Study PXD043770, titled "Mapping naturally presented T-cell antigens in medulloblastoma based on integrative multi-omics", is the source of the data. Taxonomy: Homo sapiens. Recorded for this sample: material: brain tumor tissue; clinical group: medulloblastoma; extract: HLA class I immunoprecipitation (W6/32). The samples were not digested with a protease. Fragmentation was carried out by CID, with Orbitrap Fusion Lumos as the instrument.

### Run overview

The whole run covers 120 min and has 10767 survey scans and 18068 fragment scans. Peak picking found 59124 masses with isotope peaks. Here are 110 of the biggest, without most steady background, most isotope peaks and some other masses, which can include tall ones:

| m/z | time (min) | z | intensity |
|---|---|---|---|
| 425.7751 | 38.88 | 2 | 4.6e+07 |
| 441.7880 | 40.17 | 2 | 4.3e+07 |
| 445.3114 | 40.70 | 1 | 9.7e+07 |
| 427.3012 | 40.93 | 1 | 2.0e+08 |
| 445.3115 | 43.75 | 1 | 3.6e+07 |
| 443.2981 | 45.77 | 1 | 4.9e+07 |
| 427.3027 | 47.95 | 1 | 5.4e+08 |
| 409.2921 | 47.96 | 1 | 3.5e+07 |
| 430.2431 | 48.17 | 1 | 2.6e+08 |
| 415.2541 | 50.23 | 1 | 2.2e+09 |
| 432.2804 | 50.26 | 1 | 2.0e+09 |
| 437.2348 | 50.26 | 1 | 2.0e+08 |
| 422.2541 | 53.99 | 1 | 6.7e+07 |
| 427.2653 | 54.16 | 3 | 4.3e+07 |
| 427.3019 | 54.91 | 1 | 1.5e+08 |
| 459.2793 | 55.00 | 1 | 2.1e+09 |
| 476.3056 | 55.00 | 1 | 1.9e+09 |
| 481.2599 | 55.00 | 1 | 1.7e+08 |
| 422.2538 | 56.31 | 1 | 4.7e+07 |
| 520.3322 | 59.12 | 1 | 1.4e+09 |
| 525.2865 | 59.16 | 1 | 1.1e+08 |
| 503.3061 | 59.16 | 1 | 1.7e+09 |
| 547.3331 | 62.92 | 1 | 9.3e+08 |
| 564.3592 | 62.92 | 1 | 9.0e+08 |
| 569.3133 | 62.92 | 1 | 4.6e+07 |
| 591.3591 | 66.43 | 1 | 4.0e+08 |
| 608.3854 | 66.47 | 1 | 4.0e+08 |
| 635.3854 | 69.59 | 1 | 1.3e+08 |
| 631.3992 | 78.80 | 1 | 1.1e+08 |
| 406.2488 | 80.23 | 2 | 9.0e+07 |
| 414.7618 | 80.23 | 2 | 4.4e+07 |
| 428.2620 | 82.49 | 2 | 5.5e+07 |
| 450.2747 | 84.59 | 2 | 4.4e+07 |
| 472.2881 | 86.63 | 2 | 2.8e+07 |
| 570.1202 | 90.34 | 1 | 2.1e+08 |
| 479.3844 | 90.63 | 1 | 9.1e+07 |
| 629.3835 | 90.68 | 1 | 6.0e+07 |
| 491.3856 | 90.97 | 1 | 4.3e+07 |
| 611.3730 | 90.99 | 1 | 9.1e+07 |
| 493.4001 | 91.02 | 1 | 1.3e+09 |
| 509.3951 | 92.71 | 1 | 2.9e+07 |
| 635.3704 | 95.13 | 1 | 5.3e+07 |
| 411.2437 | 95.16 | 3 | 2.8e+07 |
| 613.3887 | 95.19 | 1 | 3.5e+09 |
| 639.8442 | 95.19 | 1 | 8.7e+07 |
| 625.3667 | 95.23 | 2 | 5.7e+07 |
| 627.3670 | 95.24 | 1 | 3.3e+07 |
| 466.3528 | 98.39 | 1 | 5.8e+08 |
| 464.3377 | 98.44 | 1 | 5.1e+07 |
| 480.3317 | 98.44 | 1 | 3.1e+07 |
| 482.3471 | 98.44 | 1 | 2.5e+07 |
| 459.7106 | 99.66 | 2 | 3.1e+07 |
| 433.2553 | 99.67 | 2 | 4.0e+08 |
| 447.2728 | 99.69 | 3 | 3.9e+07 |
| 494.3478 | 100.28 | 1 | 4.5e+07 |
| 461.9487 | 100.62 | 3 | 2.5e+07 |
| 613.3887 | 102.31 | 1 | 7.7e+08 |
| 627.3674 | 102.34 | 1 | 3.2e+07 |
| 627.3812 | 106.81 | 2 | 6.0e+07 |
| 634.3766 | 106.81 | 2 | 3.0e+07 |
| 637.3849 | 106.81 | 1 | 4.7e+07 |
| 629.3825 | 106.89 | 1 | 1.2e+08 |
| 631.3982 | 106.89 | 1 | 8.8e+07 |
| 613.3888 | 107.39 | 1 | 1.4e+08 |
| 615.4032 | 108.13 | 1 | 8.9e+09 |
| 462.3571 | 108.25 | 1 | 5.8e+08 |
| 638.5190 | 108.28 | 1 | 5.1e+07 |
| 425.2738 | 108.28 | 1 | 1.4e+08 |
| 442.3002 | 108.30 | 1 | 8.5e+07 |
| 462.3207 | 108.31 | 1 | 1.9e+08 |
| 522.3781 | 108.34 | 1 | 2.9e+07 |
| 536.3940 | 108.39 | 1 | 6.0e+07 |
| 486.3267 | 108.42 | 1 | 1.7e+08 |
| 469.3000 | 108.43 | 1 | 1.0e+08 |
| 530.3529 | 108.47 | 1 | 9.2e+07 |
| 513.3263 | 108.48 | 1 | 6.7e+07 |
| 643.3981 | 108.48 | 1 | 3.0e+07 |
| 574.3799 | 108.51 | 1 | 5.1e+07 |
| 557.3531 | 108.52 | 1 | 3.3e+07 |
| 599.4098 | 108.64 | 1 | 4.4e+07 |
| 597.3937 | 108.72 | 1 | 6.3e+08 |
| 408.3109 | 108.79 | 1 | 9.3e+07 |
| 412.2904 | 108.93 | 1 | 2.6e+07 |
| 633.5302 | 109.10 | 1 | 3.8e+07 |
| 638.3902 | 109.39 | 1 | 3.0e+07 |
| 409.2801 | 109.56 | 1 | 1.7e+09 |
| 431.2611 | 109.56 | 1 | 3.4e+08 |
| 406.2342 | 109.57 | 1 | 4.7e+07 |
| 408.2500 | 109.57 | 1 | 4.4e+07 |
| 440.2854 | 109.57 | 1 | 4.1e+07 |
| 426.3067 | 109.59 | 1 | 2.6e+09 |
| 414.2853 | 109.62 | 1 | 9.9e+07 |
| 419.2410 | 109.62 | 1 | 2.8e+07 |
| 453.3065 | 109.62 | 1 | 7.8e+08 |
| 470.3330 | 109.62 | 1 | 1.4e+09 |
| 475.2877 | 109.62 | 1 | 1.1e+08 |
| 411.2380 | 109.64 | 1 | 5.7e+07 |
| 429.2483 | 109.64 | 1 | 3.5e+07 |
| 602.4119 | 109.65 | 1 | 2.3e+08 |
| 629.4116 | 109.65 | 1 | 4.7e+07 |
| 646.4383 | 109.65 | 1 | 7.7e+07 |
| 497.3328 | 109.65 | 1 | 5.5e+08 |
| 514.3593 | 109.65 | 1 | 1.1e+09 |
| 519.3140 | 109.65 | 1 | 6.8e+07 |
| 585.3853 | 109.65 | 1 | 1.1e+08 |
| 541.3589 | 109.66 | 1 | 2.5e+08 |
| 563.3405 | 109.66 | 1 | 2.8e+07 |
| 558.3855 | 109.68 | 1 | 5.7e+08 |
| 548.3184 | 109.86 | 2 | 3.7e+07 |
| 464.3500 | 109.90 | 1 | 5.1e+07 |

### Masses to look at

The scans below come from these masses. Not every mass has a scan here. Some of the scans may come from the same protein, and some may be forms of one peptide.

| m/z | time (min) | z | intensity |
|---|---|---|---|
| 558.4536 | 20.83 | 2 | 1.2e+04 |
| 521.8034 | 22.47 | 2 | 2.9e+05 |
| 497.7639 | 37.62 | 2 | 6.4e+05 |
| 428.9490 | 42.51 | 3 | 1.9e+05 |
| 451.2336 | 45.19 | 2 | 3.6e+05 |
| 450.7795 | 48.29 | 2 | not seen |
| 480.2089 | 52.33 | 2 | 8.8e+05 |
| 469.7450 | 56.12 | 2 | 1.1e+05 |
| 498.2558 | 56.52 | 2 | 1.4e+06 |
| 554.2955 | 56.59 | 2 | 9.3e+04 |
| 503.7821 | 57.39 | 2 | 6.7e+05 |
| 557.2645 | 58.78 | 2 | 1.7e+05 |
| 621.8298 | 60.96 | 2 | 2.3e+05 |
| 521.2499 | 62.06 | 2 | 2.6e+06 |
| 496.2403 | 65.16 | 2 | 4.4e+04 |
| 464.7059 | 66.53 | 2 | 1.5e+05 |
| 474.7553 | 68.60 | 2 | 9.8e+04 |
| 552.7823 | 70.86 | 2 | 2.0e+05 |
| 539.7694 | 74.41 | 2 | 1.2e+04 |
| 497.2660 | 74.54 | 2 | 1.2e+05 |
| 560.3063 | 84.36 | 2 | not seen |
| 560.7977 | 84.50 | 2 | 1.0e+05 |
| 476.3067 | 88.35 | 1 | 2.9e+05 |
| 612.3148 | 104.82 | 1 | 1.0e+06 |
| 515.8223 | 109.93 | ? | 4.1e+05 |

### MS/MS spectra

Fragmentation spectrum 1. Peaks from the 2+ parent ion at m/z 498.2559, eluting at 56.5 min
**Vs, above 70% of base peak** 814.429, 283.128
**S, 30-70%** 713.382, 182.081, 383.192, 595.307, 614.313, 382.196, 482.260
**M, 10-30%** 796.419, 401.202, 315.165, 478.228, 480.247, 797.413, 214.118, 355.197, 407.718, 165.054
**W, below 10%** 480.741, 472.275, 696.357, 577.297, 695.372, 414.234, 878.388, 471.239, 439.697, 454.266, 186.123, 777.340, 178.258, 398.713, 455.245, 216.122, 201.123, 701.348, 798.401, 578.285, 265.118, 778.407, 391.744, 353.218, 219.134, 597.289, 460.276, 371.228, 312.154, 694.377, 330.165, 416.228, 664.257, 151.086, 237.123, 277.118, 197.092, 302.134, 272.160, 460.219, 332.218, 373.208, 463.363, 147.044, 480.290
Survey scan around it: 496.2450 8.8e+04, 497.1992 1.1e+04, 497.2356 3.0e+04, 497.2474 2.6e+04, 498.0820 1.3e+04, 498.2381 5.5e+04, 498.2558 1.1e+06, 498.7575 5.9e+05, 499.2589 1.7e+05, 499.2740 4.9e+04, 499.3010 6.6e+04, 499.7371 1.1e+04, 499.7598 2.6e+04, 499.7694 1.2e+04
Peak assignments:
182.081 → y1 +Y
283.128 → y2 +T
382.196 → y3 +V
595.307 → y5 +VN
694.377 → y6 +V
302.134 → b3 +ETA
401.202 → b4 +V
614.313 → b6 +VN
713.382 → b7 +V
814.429 → b8 +T
265.118 → y2-H2O
478.228 → y4-H2O
577.297 → y5-H2O
578.285 → y5-NH3
383.192 → b4-H2O
482.260 → b5-H2O
597.289 → b6-NH3
695.372 → b7-H2O
696.357 → b7-NH3
796.419 → b8-H2O
373.208 → a4
186.123 → internal VN-CO
201.123 → internal VT
214.118 → internal VN
272.160 → internal TAV
315.165 → internal NVT
371.228 → internal TAVV
414.234 → internal VNVT
Plausible peptides:
* ETAVVNVTY (confidence 99%)

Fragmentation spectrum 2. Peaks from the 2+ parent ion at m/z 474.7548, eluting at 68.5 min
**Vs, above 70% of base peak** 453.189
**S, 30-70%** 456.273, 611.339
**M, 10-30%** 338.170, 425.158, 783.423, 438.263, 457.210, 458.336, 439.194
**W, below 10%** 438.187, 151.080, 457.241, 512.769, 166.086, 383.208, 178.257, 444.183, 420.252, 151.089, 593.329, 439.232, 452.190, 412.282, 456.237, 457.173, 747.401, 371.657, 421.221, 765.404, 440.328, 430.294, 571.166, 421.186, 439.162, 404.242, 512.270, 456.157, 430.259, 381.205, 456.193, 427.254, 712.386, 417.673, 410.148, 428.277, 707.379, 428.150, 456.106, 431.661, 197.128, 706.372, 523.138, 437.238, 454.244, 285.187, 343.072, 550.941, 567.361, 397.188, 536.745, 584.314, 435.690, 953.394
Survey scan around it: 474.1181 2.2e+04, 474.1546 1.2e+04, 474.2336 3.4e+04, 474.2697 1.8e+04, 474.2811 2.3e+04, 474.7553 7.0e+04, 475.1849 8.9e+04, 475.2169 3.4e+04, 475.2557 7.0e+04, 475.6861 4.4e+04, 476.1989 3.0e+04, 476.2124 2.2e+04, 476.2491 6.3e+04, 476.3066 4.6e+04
Peak assignments:
166.086 → y1 +F
338.170 → y3 +TA
437.238 → y4 +V
706.372 → y7 +PAT
512.270 → b5
611.339 → b6 +V
712.386 → b7 +T
783.423 → b8 +A
593.329 → b6-H2O
Plausible peptides:
* EIPATVTAF (confidence 99%)

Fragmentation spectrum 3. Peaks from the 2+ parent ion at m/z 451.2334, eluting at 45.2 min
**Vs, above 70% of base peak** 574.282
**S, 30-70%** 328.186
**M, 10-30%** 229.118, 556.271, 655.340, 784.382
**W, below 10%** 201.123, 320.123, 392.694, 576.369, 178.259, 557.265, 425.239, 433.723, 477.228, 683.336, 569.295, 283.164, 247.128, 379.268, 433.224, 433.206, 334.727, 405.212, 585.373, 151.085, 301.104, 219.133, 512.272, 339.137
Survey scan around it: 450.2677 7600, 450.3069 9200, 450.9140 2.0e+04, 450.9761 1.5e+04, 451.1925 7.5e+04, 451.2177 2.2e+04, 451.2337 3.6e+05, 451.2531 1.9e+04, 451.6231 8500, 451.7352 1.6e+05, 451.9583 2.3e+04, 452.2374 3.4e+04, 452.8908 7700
Peak assignments:
219.133 → y2 +TV
477.228 → y5 +SGN
574.282 → y6 +P
229.118 → b2 +VE
328.186 → b3 +V
425.239 → b4 +P
512.272 → b5 +S
569.295 → b6 +G
683.336 → b7 +N
784.382 → b8 +T
556.271 → y6-H2O
655.340 → y7-H2O
201.123 → a2
Plausible peptides:
* VEVPSGNTV (confidence 99%)

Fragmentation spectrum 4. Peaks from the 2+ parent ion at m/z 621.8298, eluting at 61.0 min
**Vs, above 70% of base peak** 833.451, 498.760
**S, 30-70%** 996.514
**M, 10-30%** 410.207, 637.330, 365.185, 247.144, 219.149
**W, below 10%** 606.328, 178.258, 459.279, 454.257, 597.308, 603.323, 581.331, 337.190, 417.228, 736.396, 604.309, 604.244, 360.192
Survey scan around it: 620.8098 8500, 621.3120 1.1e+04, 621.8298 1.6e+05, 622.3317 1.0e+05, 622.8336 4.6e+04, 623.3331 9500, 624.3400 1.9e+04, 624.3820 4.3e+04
Peak assignments:
637.330 → y5
736.396 → y6 +V
833.451 → y7 +P
417.228 → y7++
996.514 → y8 +Y
498.760 → y8++
247.144 → b2 +FV
410.207 → b3 +Y
606.328 → b5 +PV
219.149 → a2
360.192 → internal VYP
Plausible peptides:
* FVYPVPYTTR (confidence 90%)

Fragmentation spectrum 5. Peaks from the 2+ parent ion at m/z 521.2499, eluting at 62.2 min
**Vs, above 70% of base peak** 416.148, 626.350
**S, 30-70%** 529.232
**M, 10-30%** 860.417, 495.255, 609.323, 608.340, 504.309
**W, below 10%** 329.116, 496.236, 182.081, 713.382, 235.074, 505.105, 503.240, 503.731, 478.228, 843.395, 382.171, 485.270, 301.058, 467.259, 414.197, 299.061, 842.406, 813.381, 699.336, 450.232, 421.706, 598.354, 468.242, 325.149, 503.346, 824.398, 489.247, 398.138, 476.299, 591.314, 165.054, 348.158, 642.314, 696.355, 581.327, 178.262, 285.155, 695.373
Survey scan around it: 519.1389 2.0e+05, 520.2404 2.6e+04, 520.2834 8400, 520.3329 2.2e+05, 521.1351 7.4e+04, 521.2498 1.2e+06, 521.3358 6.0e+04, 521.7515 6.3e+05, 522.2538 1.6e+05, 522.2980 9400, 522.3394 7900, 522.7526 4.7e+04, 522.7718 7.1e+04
Peak assignments:
182.081 → y1 +Y
329.116 → y2 +M(+15.99)
416.148 → y3 +S
529.232 → y4 +I
642.314 → y5 +L
699.336 → y6 +G
813.381 → y7 +N
626.350 → b6
713.382 → b7 +S
860.417 → b8 +M(+15.99)
398.138 → y3-H2O
325.149 → b3-H2O
382.171 → b4-H2O
495.255 → b5-H2O
496.236 → b5-NH3
608.340 → b6-H2O
609.323 → b6-NH3
695.373 → b7-H2O
696.355 → b7-NH3
842.406 → b8-H2O
843.395 → b8-NH3
598.354 → a6
489.247 → precursor-CH4SO++
235.074 → internal SM(+15.99)
285.155 → internal NGL
348.158 → internal ISM(+15.99)
Plausible peptides:
* EVNGLISM(+15.99)Y (confidence 99%)

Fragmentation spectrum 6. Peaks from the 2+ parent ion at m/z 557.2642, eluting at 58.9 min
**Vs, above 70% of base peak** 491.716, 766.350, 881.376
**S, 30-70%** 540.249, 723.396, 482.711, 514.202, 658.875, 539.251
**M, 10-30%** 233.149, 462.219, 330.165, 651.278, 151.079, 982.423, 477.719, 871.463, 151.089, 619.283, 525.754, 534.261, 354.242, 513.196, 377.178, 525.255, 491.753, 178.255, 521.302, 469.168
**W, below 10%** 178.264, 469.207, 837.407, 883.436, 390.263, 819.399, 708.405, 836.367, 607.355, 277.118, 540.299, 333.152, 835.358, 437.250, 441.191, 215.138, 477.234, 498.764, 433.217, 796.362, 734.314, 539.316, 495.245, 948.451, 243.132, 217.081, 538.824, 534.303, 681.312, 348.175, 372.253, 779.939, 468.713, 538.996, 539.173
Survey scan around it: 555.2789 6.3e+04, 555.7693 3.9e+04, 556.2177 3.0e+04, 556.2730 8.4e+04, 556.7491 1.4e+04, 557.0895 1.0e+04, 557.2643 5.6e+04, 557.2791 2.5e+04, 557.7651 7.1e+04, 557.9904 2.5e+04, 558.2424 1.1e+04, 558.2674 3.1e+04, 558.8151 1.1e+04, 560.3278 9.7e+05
Peak assignments:
233.149 → y2 +TL
348.175 → y3 +D
495.245 → y4 +F
681.312 → y6 +DA
837.407 → y7 +R
277.118 → b2 +FE
433.217 → b3 +R
619.283 → b5 +DA
766.350 → b6 +F
881.376 → b7 +D
441.191 → b7++
982.423 → b8 +T
491.716 → b8++
215.138 → y2-H2O
330.165 → y3-H2O
477.234 → y4-H2O
819.399 → y7-H2O
482.711 → b8-H2O++
217.081 → internal DT
Plausible peptides:
* FERDAFDTL (confidence 99%)

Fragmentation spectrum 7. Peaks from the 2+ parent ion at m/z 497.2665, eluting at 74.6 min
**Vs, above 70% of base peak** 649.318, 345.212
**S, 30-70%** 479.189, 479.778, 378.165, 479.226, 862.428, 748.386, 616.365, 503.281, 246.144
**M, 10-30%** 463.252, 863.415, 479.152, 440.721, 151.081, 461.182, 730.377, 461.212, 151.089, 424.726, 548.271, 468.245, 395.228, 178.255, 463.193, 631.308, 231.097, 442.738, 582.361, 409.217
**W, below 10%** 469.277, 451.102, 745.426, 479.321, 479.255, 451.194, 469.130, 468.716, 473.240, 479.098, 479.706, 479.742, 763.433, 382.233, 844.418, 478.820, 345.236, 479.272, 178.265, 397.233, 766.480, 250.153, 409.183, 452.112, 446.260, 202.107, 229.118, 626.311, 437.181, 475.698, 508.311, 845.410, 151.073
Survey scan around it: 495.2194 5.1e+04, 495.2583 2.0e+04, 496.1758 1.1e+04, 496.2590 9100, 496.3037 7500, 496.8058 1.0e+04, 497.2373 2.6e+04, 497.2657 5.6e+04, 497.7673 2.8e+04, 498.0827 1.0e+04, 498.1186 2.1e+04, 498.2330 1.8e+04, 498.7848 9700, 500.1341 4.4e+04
Peak assignments:
246.144 → y2 +NI
345.212 → y3 +V
446.260 → y4 +T
503.281 → y5 +G
616.365 → y6 +I
763.433 → y7 +F
231.097 → b2 +TE
378.165 → b3 +F
548.271 → b5 +IG
649.318 → b6 +T
748.386 → b7 +V
862.428 → b8 +N
229.118 → y2-NH3
745.426 → y7-H2O
473.240 → b4-H2O
631.308 → b6-H2O
730.377 → b7-H2O
844.418 → b8-H2O
Plausible peptides:
* TEFIGTVNI (confidence 99%)

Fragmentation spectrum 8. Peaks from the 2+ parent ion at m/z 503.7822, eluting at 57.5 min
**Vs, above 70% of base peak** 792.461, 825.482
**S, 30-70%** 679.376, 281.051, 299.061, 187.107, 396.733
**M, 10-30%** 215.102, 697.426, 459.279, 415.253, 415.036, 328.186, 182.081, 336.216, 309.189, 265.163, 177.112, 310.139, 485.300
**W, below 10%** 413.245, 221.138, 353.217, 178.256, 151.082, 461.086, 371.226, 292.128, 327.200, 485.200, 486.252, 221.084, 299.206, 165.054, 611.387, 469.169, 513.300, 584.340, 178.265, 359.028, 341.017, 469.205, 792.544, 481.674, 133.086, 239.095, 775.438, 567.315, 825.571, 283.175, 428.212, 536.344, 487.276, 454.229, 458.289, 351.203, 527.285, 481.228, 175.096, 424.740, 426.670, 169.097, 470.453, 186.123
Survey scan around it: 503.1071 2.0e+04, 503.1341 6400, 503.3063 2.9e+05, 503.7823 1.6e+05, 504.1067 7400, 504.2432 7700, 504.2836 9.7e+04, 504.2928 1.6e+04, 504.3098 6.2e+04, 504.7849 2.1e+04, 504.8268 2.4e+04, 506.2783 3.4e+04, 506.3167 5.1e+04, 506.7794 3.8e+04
Peak assignments:
182.081 → y1 +Y
310.139 → y2 +Q
679.376 → y6
792.461 → y7 +I
396.733 → y7++
215.102 → b2 +DV
328.186 → b3 +I
513.300 → b5 +GK
584.340 → b6 +A
697.426 → b7 +L
825.482 → b8 +Q
413.245 → b8++
292.128 → y2-H2O
775.438 → y7-NH3
567.315 → b6-NH3
187.107 → a2
186.123 → internal GK
299.206 → internal IGK
Plausible peptides:
* DVIGKALQY (confidence 99%)

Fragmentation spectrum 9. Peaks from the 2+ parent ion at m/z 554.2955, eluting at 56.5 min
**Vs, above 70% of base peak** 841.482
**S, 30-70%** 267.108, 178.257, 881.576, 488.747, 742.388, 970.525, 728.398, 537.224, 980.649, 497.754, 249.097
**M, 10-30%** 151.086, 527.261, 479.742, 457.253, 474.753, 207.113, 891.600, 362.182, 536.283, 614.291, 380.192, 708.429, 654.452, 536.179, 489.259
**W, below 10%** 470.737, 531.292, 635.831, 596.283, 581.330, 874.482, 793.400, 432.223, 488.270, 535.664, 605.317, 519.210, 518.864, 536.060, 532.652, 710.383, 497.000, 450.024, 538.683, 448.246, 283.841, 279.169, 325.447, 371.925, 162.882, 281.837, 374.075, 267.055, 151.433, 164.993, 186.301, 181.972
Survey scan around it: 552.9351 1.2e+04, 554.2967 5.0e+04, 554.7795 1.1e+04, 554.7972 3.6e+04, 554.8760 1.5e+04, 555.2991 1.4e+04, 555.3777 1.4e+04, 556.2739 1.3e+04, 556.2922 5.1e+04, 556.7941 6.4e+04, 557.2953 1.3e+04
Peak assignments:
279.169 → y2 +FI
581.330 → y5 +SKS
728.398 → y6 +F
841.482 → y7 +L
970.525 → y8 +E
267.108 → b2 +HE
380.192 → b3 +L
527.261 → b4 +F
614.291 → b5 +S
742.388 → b6 +K
488.747 → b8++ +SF
710.383 → y6-H2O
249.097 → b2-H2O
362.182 → b3-H2O
596.283 → b5-H2O
479.742 → b8-H2O++
Plausible peptides:
* HELFSKSFI (confidence 99%)

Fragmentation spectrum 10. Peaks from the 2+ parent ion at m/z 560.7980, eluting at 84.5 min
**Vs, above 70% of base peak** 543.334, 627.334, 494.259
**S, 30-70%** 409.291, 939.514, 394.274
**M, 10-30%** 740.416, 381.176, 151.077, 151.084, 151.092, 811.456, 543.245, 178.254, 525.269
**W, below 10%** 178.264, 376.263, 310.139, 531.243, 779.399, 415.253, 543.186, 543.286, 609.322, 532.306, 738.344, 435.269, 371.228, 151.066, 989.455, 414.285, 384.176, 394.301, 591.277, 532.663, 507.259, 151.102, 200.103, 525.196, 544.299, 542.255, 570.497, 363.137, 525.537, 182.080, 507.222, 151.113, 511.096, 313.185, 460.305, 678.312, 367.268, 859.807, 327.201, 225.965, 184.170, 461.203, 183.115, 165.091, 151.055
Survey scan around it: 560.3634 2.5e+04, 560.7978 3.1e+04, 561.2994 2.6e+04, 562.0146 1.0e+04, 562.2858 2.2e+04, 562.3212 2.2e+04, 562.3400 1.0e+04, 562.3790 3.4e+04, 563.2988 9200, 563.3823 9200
Peak assignments:
182.080 → y1 +Y
310.139 → y2 +Q
381.176 → y3 +A
494.259 → y4 +L
779.399 → y7 +DGL
627.334 → b6
740.416 → b7 +L
811.456 → b8 +A
939.514 → b9 +Q
609.322 → b6-H2O
200.103 → internal AQ
313.185 → internal LAQ
Plausible peptides:
* EVLDGLLAQY (confidence 98%)

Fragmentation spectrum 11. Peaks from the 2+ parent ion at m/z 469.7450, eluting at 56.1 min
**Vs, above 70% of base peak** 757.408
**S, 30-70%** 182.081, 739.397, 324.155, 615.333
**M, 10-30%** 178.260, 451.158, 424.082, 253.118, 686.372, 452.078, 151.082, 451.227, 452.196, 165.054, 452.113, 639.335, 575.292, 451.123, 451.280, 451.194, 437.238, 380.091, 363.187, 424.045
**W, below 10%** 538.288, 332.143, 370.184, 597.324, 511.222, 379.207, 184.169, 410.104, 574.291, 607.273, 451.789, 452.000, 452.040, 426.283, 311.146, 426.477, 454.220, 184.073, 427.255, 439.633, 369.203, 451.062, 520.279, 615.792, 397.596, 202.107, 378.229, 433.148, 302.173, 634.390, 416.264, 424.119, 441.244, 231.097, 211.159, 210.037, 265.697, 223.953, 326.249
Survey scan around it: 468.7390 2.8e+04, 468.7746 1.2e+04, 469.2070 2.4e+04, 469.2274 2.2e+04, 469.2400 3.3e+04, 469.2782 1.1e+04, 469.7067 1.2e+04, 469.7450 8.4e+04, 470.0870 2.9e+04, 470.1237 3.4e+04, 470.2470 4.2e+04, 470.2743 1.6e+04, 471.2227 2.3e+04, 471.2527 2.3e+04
Peak assignments:
182.081 → y1 +Y
253.118 → y2 +A
324.155 → y3 +A
437.238 → y4 +I
538.288 → y5 +T
639.335 → y6 +T
615.333 → b6
686.372 → b7 +A
757.408 → b8 +A
520.279 → y5-H2O
597.324 → b6-H2O
739.397 → b8-H2O
302.173 → internal VTT
Plausible peptides:
* EAVTTIAAY (confidence 99%)

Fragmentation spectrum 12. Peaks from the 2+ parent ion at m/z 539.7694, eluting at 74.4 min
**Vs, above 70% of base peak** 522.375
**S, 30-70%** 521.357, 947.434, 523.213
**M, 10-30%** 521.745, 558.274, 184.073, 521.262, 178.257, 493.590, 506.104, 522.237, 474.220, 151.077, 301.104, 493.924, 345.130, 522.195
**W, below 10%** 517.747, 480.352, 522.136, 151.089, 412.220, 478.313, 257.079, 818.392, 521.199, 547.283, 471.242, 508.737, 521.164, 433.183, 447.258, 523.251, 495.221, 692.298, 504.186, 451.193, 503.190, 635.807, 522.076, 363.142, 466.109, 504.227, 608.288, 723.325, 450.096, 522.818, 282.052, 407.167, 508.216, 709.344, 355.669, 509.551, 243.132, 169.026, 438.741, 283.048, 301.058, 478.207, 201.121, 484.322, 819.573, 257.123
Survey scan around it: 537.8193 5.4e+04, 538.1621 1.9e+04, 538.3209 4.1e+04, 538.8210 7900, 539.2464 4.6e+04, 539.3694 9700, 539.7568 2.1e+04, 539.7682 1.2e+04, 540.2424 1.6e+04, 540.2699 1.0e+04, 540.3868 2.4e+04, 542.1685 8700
Peak assignments:
521.262 → y4
608.288 → y5 +S
723.325 → y6 +D
243.132 → b2 +IE
471.242 → b4 +ID
558.274 → b5 +S
818.392 → b7 +PY
947.434 → b8 +E
Plausible peptides:
* IEIDSPYEI (confidence 90%)

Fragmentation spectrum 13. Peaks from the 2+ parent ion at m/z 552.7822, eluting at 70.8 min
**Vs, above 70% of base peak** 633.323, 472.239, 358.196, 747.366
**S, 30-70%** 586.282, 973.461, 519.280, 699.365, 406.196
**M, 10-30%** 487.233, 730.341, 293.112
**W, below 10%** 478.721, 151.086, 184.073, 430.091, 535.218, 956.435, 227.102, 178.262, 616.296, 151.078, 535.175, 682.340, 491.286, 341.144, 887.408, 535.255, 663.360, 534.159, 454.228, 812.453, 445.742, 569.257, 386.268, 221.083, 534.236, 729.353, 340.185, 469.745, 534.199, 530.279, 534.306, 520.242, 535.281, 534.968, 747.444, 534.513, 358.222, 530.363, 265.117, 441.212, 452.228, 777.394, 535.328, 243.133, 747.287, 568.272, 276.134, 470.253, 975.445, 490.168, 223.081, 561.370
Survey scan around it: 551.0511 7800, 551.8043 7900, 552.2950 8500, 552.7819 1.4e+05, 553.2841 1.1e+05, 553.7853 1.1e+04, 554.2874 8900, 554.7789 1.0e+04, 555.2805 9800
Peak assignments:
358.196 → y3 +PEL
472.239 → y4 +N
586.282 → y5 +N
699.365 → y6 +L
812.453 → y7 +I
293.112 → b2 +YE
406.196 → b3 +I
519.280 → b4 +L
633.323 → b5 +N
747.366 → b6 +N
973.461 → b8 +PE
243.133 → y2-H2O
340.185 → y3-H2O
454.228 → y4-H2O
568.272 → y5-H2O
569.257 → y5-NH3
682.340 → y6-NH3
616.296 → b5-NH3
729.353 → b6-H2O
730.341 → b6-NH3
956.435 → b8-NH3
265.117 → a2
491.286 → a4
227.102 → internal PE
341.144 → internal NPE
Plausible peptides:
* YEILNNPEL (confidence 99%)

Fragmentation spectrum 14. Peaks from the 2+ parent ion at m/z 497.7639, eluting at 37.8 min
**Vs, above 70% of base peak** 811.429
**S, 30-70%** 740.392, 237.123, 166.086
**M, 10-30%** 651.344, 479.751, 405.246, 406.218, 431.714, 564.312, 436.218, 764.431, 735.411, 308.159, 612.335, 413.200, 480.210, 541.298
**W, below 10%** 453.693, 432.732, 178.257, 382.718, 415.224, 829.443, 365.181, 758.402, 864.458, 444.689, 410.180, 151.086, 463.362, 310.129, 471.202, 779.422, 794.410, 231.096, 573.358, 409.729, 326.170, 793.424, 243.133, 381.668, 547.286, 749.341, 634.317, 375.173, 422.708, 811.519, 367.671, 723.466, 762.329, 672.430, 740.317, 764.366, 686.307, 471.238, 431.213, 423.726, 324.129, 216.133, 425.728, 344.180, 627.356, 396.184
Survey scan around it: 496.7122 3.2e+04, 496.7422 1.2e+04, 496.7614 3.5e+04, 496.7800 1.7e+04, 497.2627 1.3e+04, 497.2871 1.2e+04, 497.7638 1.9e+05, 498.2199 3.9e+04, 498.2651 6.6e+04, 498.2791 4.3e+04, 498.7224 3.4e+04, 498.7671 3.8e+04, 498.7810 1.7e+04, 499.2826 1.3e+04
Peak assignments:
166.086 → y1 +F
237.123 → y2 +A
365.181 → y3 +Q
436.218 → y4 +A
564.312 → y5 +K
651.344 → y6 +S
764.431 → y7 +I
382.718 → y7++
231.096 → b2 +ET
344.180 → b3 +I
431.213 → b4 +S
758.402 → b7 +KAQ
829.443 → b8 +A
415.224 → b8++
547.286 → y5-NH3
634.317 → y6-NH3
326.170 → b3-H2O
413.200 → b4-H2O
541.298 → b5-H2O
612.335 → b6-H2O
740.392 → b7-H2O
811.429 → b8-H2O
406.218 → b8-H2O++
216.133 → internal SK
Plausible peptides:
* ETISKAQAF (confidence 99%)

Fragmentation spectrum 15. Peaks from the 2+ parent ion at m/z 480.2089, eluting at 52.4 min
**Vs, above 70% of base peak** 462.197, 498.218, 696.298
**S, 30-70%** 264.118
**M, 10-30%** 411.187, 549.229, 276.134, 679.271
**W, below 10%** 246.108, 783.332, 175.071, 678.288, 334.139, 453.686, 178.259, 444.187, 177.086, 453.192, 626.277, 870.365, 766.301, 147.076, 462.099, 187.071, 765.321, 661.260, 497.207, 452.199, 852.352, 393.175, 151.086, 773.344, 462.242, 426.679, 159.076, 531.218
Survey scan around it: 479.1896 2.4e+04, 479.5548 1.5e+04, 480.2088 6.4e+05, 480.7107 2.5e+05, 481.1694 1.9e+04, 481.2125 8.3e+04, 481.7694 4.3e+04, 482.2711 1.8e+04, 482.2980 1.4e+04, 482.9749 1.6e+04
Peak assignments:
177.086 → y2 +SA
264.118 → y3 +S
411.187 → y4 +F
498.218 → y5 +S
626.277 → y6 +Q
773.344 → y7 +F
187.071 → b2 +GE
334.139 → b3 +F
462.197 → b4 +Q
549.229 → b5 +S
696.298 → b6 +F
783.332 → b7 +S
870.365 → b8 +S
246.108 → y3-H2O
393.175 → y4-H2O
444.187 → b4-H2O
531.218 → b5-H2O
678.288 → b6-H2O
679.271 → b6-NH3
765.321 → b7-H2O
766.301 → b7-NH3
852.352 → b8-H2O
159.076 → a2
147.076 → internal SS-CO
175.071 → internal SS
276.134 → internal FQ
Plausible peptides:
* GEFQSFSSA (confidence 99%)

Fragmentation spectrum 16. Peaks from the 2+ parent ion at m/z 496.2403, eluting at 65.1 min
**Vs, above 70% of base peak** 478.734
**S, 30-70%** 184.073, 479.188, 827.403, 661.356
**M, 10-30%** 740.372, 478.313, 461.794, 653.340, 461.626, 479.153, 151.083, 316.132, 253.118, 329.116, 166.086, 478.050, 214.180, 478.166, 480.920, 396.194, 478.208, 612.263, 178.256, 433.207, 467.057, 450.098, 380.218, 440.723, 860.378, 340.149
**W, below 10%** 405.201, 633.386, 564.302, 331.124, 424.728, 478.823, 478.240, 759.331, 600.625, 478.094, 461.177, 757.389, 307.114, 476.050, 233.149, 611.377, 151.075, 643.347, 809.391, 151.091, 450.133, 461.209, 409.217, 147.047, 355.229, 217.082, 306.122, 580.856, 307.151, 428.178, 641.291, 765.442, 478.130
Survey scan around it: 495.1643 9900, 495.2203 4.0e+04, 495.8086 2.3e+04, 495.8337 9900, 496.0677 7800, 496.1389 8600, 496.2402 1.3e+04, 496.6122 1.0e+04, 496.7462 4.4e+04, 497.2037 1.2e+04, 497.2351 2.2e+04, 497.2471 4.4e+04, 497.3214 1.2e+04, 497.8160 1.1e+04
Peak assignments:
233.149 → y2 +TI
380.218 → y3 +F
564.302 → y5 +PS
661.356 → y6 +P
217.082 → b2 +SE
331.124 → b3 +N
428.178 → b4 +P
612.263 → b6 +PS
759.331 → b7 +F
860.378 → b8 +T
643.347 → y6-H2O
757.389 → y7-H2O
Plausible peptides:
* SENPPSFTI (confidence 90%)
Likely co-fragmented peptide: HTIGPFSSF (2+), giving y1 166.086, y2 253.118, y3 340.149, b4 409.217, y6 641.291, b6 653.340, b7 740.372, b8 827.403

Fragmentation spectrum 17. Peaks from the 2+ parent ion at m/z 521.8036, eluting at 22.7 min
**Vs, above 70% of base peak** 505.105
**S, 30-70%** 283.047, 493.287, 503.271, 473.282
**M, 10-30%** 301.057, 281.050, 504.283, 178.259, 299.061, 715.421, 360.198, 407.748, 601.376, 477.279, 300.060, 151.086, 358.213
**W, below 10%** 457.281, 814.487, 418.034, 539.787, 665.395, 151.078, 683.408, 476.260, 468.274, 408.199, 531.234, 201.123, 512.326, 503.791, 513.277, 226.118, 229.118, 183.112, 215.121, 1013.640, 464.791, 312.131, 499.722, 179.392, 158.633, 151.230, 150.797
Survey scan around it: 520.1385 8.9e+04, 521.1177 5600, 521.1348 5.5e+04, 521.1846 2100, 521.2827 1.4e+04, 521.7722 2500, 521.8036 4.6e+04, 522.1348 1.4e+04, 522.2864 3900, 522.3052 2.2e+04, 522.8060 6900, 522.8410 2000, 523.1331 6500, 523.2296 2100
Peak assignments:
360.198 → y3 +NRA
473.282 → y4 +I
601.376 → y5 +K
715.421 → y6 +N
358.213 → y6++
814.487 → y7 +V
407.748 → y7++
457.281 → y8++ +V
229.118 → b2 +EV
683.408 → b6
477.279 → b8++ +NR
665.395 → b6-H2O
468.274 → b8-H2O++
201.123 → a2
512.326 → internal KINR
Plausible peptides:
* EVVNKINRA (confidence 99%)

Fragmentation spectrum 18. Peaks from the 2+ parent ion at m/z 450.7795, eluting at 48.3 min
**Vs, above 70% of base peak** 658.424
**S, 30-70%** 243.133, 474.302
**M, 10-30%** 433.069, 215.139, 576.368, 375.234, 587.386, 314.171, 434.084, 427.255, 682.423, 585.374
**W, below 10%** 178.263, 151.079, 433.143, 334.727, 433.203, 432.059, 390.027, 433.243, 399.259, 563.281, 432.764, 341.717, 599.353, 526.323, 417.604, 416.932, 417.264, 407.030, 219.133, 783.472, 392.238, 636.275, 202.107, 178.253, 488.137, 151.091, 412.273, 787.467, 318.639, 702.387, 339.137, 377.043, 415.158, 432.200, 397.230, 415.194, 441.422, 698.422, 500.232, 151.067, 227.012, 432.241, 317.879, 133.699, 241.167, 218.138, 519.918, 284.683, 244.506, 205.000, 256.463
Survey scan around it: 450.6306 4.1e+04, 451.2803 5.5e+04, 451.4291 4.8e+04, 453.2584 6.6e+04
Peak assignments:
219.133 → y2 +TV
375.234 → y3 +R
474.302 → y4 +V
587.386 → y5 +L
658.424 → y6 +A
787.467 → y7 +E
243.133 → b2 +IE
314.171 → b3 +A
427.255 → b4 +L
526.323 → b5 +V
682.423 → b6 +R
341.717 → b6++
783.472 → b7 +T
392.238 → b7++
215.139 → a2
399.259 → a4
Plausible peptides:
* IEALVRTV (confidence 99%)

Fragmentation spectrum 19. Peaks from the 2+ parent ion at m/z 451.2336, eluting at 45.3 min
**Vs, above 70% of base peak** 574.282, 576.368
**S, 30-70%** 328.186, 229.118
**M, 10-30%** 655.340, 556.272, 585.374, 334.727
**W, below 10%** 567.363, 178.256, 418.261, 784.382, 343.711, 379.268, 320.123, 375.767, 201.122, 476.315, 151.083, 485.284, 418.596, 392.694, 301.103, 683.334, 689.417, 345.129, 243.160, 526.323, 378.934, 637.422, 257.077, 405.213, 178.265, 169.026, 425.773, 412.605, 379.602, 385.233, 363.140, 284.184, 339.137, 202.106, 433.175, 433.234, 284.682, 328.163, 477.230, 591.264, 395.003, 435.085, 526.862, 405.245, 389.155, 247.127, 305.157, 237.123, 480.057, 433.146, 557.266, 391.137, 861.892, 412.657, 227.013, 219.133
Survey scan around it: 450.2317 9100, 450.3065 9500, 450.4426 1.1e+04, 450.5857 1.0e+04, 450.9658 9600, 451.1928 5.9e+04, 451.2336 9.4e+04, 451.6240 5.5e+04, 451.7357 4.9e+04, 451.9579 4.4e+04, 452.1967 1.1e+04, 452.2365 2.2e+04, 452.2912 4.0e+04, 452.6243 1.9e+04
The same precursor as scan 3 and at about the same time. The peaks in common include that scan's b2, b3, b7, b8, y2, y5 and y6.
Peak assignments:
219.133 → y2 +TV
477.230 → y5 +SGN
574.282 → y6 +P
229.118 → b2 +VE
328.186 → b3 +V
683.334 → b7
784.382 → b8 +T
556.272 → y6-H2O
655.340 → y7-H2O
201.122 → a2
Plausible peptides:
* VEVPSGNTV (confidence 99%)

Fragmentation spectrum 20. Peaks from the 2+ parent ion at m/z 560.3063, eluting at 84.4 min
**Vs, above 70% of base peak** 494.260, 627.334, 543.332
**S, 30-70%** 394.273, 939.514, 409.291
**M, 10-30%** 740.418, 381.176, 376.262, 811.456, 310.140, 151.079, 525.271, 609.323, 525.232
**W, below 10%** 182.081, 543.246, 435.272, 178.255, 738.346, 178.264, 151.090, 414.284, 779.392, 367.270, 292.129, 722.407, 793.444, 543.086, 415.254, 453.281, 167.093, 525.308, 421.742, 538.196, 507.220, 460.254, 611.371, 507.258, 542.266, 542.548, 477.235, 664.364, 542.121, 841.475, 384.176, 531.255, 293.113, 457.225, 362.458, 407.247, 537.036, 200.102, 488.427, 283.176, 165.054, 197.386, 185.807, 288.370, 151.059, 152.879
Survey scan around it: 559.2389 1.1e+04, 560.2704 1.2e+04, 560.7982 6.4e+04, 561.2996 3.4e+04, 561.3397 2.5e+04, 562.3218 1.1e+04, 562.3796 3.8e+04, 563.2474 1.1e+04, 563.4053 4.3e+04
Relative to scan 10, this peptide measures about 0.98 Da lighter. The peaks in common include scan 10's b6, b7, b8 and b9.
Peak assignments:
457.225 → b4
627.334 → b6 +GL
740.418 → b7 +L
811.456 → b8 +A
939.514 → b9 +Q
292.129 → y2-NH3
609.323 → b6-H2O
722.407 → b7-H2O
793.444 → b8-H2O
Plausible peptides:
* EVLDGLLAQY-(-0.98) (confidence 95%)

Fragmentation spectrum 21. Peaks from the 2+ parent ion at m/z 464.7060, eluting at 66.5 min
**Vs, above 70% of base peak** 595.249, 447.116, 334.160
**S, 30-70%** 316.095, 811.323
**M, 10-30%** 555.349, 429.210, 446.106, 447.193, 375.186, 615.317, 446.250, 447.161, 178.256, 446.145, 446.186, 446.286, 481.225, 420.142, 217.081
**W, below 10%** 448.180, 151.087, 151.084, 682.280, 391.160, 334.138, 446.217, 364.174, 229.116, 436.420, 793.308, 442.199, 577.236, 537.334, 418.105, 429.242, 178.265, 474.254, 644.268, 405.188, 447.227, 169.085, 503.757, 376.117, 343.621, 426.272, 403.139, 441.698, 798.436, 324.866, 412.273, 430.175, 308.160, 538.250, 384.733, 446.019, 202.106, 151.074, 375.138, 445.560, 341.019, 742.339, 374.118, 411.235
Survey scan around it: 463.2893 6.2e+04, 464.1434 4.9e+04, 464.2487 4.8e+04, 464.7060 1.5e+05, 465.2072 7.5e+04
Peak assignments:
334.160 → y3 +SEV
481.225 → y4 +F
538.250 → y5 +G
742.339 → y7 +FG
334.138 → b3 +GEF
391.160 → b4 +G
448.180 → b5 +G
595.249 → b6 +F
682.280 → b7 +S
811.323 → b8 +E
229.116 → y2-H2O
430.175 → b5-H2O
577.236 → b6-H2O
793.308 → b8-H2O
Plausible peptides:
* GEFGGFSEV (confidence 90%)
* GEFNFSEV (confidence 5%)
The evidence is split between these peptides.

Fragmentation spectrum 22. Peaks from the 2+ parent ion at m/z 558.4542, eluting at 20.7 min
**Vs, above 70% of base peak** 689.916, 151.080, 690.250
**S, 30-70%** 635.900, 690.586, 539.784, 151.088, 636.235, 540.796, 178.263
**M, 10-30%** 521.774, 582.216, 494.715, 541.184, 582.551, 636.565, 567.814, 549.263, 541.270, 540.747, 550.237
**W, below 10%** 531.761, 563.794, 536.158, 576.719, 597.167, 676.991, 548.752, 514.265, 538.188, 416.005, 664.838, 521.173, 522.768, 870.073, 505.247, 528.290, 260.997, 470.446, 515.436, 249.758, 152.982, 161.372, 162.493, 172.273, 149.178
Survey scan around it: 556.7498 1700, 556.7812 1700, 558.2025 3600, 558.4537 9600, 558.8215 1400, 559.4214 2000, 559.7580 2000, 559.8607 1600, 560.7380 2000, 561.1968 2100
Peak assignments: -
Plausible peptides: none found

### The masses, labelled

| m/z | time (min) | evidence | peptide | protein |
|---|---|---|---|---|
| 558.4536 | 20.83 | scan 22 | not assigned | - |
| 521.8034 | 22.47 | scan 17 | EVVNKINRA | MYO1B |
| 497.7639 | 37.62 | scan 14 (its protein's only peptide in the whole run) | ETISKAQAF | ZFYVE16 (rests on one peptide) |
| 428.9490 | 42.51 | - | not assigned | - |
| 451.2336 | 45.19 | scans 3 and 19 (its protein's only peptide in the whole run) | VEVPSGNTV | PXDNL (rests on one peptide) |
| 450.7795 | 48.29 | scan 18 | IEALVRTV | CTNNB1 |
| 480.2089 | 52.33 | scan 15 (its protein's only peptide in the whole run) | GEFQSFSSA | C7 (rests on one peptide) |
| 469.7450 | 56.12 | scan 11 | EAVTTIAAY | MYO1B |
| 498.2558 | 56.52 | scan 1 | ETAVVNVTY | IGF2BP2 (or a close relative) |
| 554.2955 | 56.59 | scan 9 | HELFSKSFI | ADD3 |
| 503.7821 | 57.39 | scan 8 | DVIGKALQY | DPYD |
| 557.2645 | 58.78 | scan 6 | FERDAFDTL | PARVB |
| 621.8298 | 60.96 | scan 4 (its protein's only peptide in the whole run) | FVYPVPYTTR | MPP1 (rests on one peptide) |
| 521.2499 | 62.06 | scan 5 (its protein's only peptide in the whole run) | EVNGLISM(+15.99)Y | EFTUD2 (rests on one peptide) |
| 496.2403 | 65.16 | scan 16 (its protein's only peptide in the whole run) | SENPPSFTI | RWDD1 (rests on one peptide) |
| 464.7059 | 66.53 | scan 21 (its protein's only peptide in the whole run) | GEFGGFSEV | AFTPH (rests on one peptide) |
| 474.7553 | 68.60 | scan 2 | EIPATVTAF | ADD3 (or a close relative) |
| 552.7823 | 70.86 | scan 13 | YEILNNPEL | YWHAQ |
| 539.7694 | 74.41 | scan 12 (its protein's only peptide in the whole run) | IEIDSPYEI | RPN1 (rests on one peptide) |
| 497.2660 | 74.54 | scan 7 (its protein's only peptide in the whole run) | TEFIGTVNI | LRBA (rests on one peptide) |
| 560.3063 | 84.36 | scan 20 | EVLDGLLAQY-(-0.98) | IGF2BP2 |
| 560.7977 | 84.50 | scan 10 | EVLDGLLAQY | IGF2BP2 |
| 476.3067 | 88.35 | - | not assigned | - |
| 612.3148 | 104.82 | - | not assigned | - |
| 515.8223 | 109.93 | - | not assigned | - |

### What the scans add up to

- Scans 1, 10 and 20: 2 peptides of Insulin-like growth factor 2 mRNA-binding protein 2 (IGF2BP2, Q9Y6M1). These scans cover residues 96-105 and 119-127 of its 599 residues. 1 of the peptides could also come from a close relative.
- Scans 2 and 9: 2 peptides of Gamma-adducin (ADD3, Q9UEY8). These scans cover residues 405-413 and 612-620 of its 706 residues. 1 of the peptides could also come from a close relative.
- Scans 11 and 17: 2 peptides of Unconventional myosin-Ib (MYO1B, O43795). These scans cover residues 781-789 and 991-999 of its 1136 residues.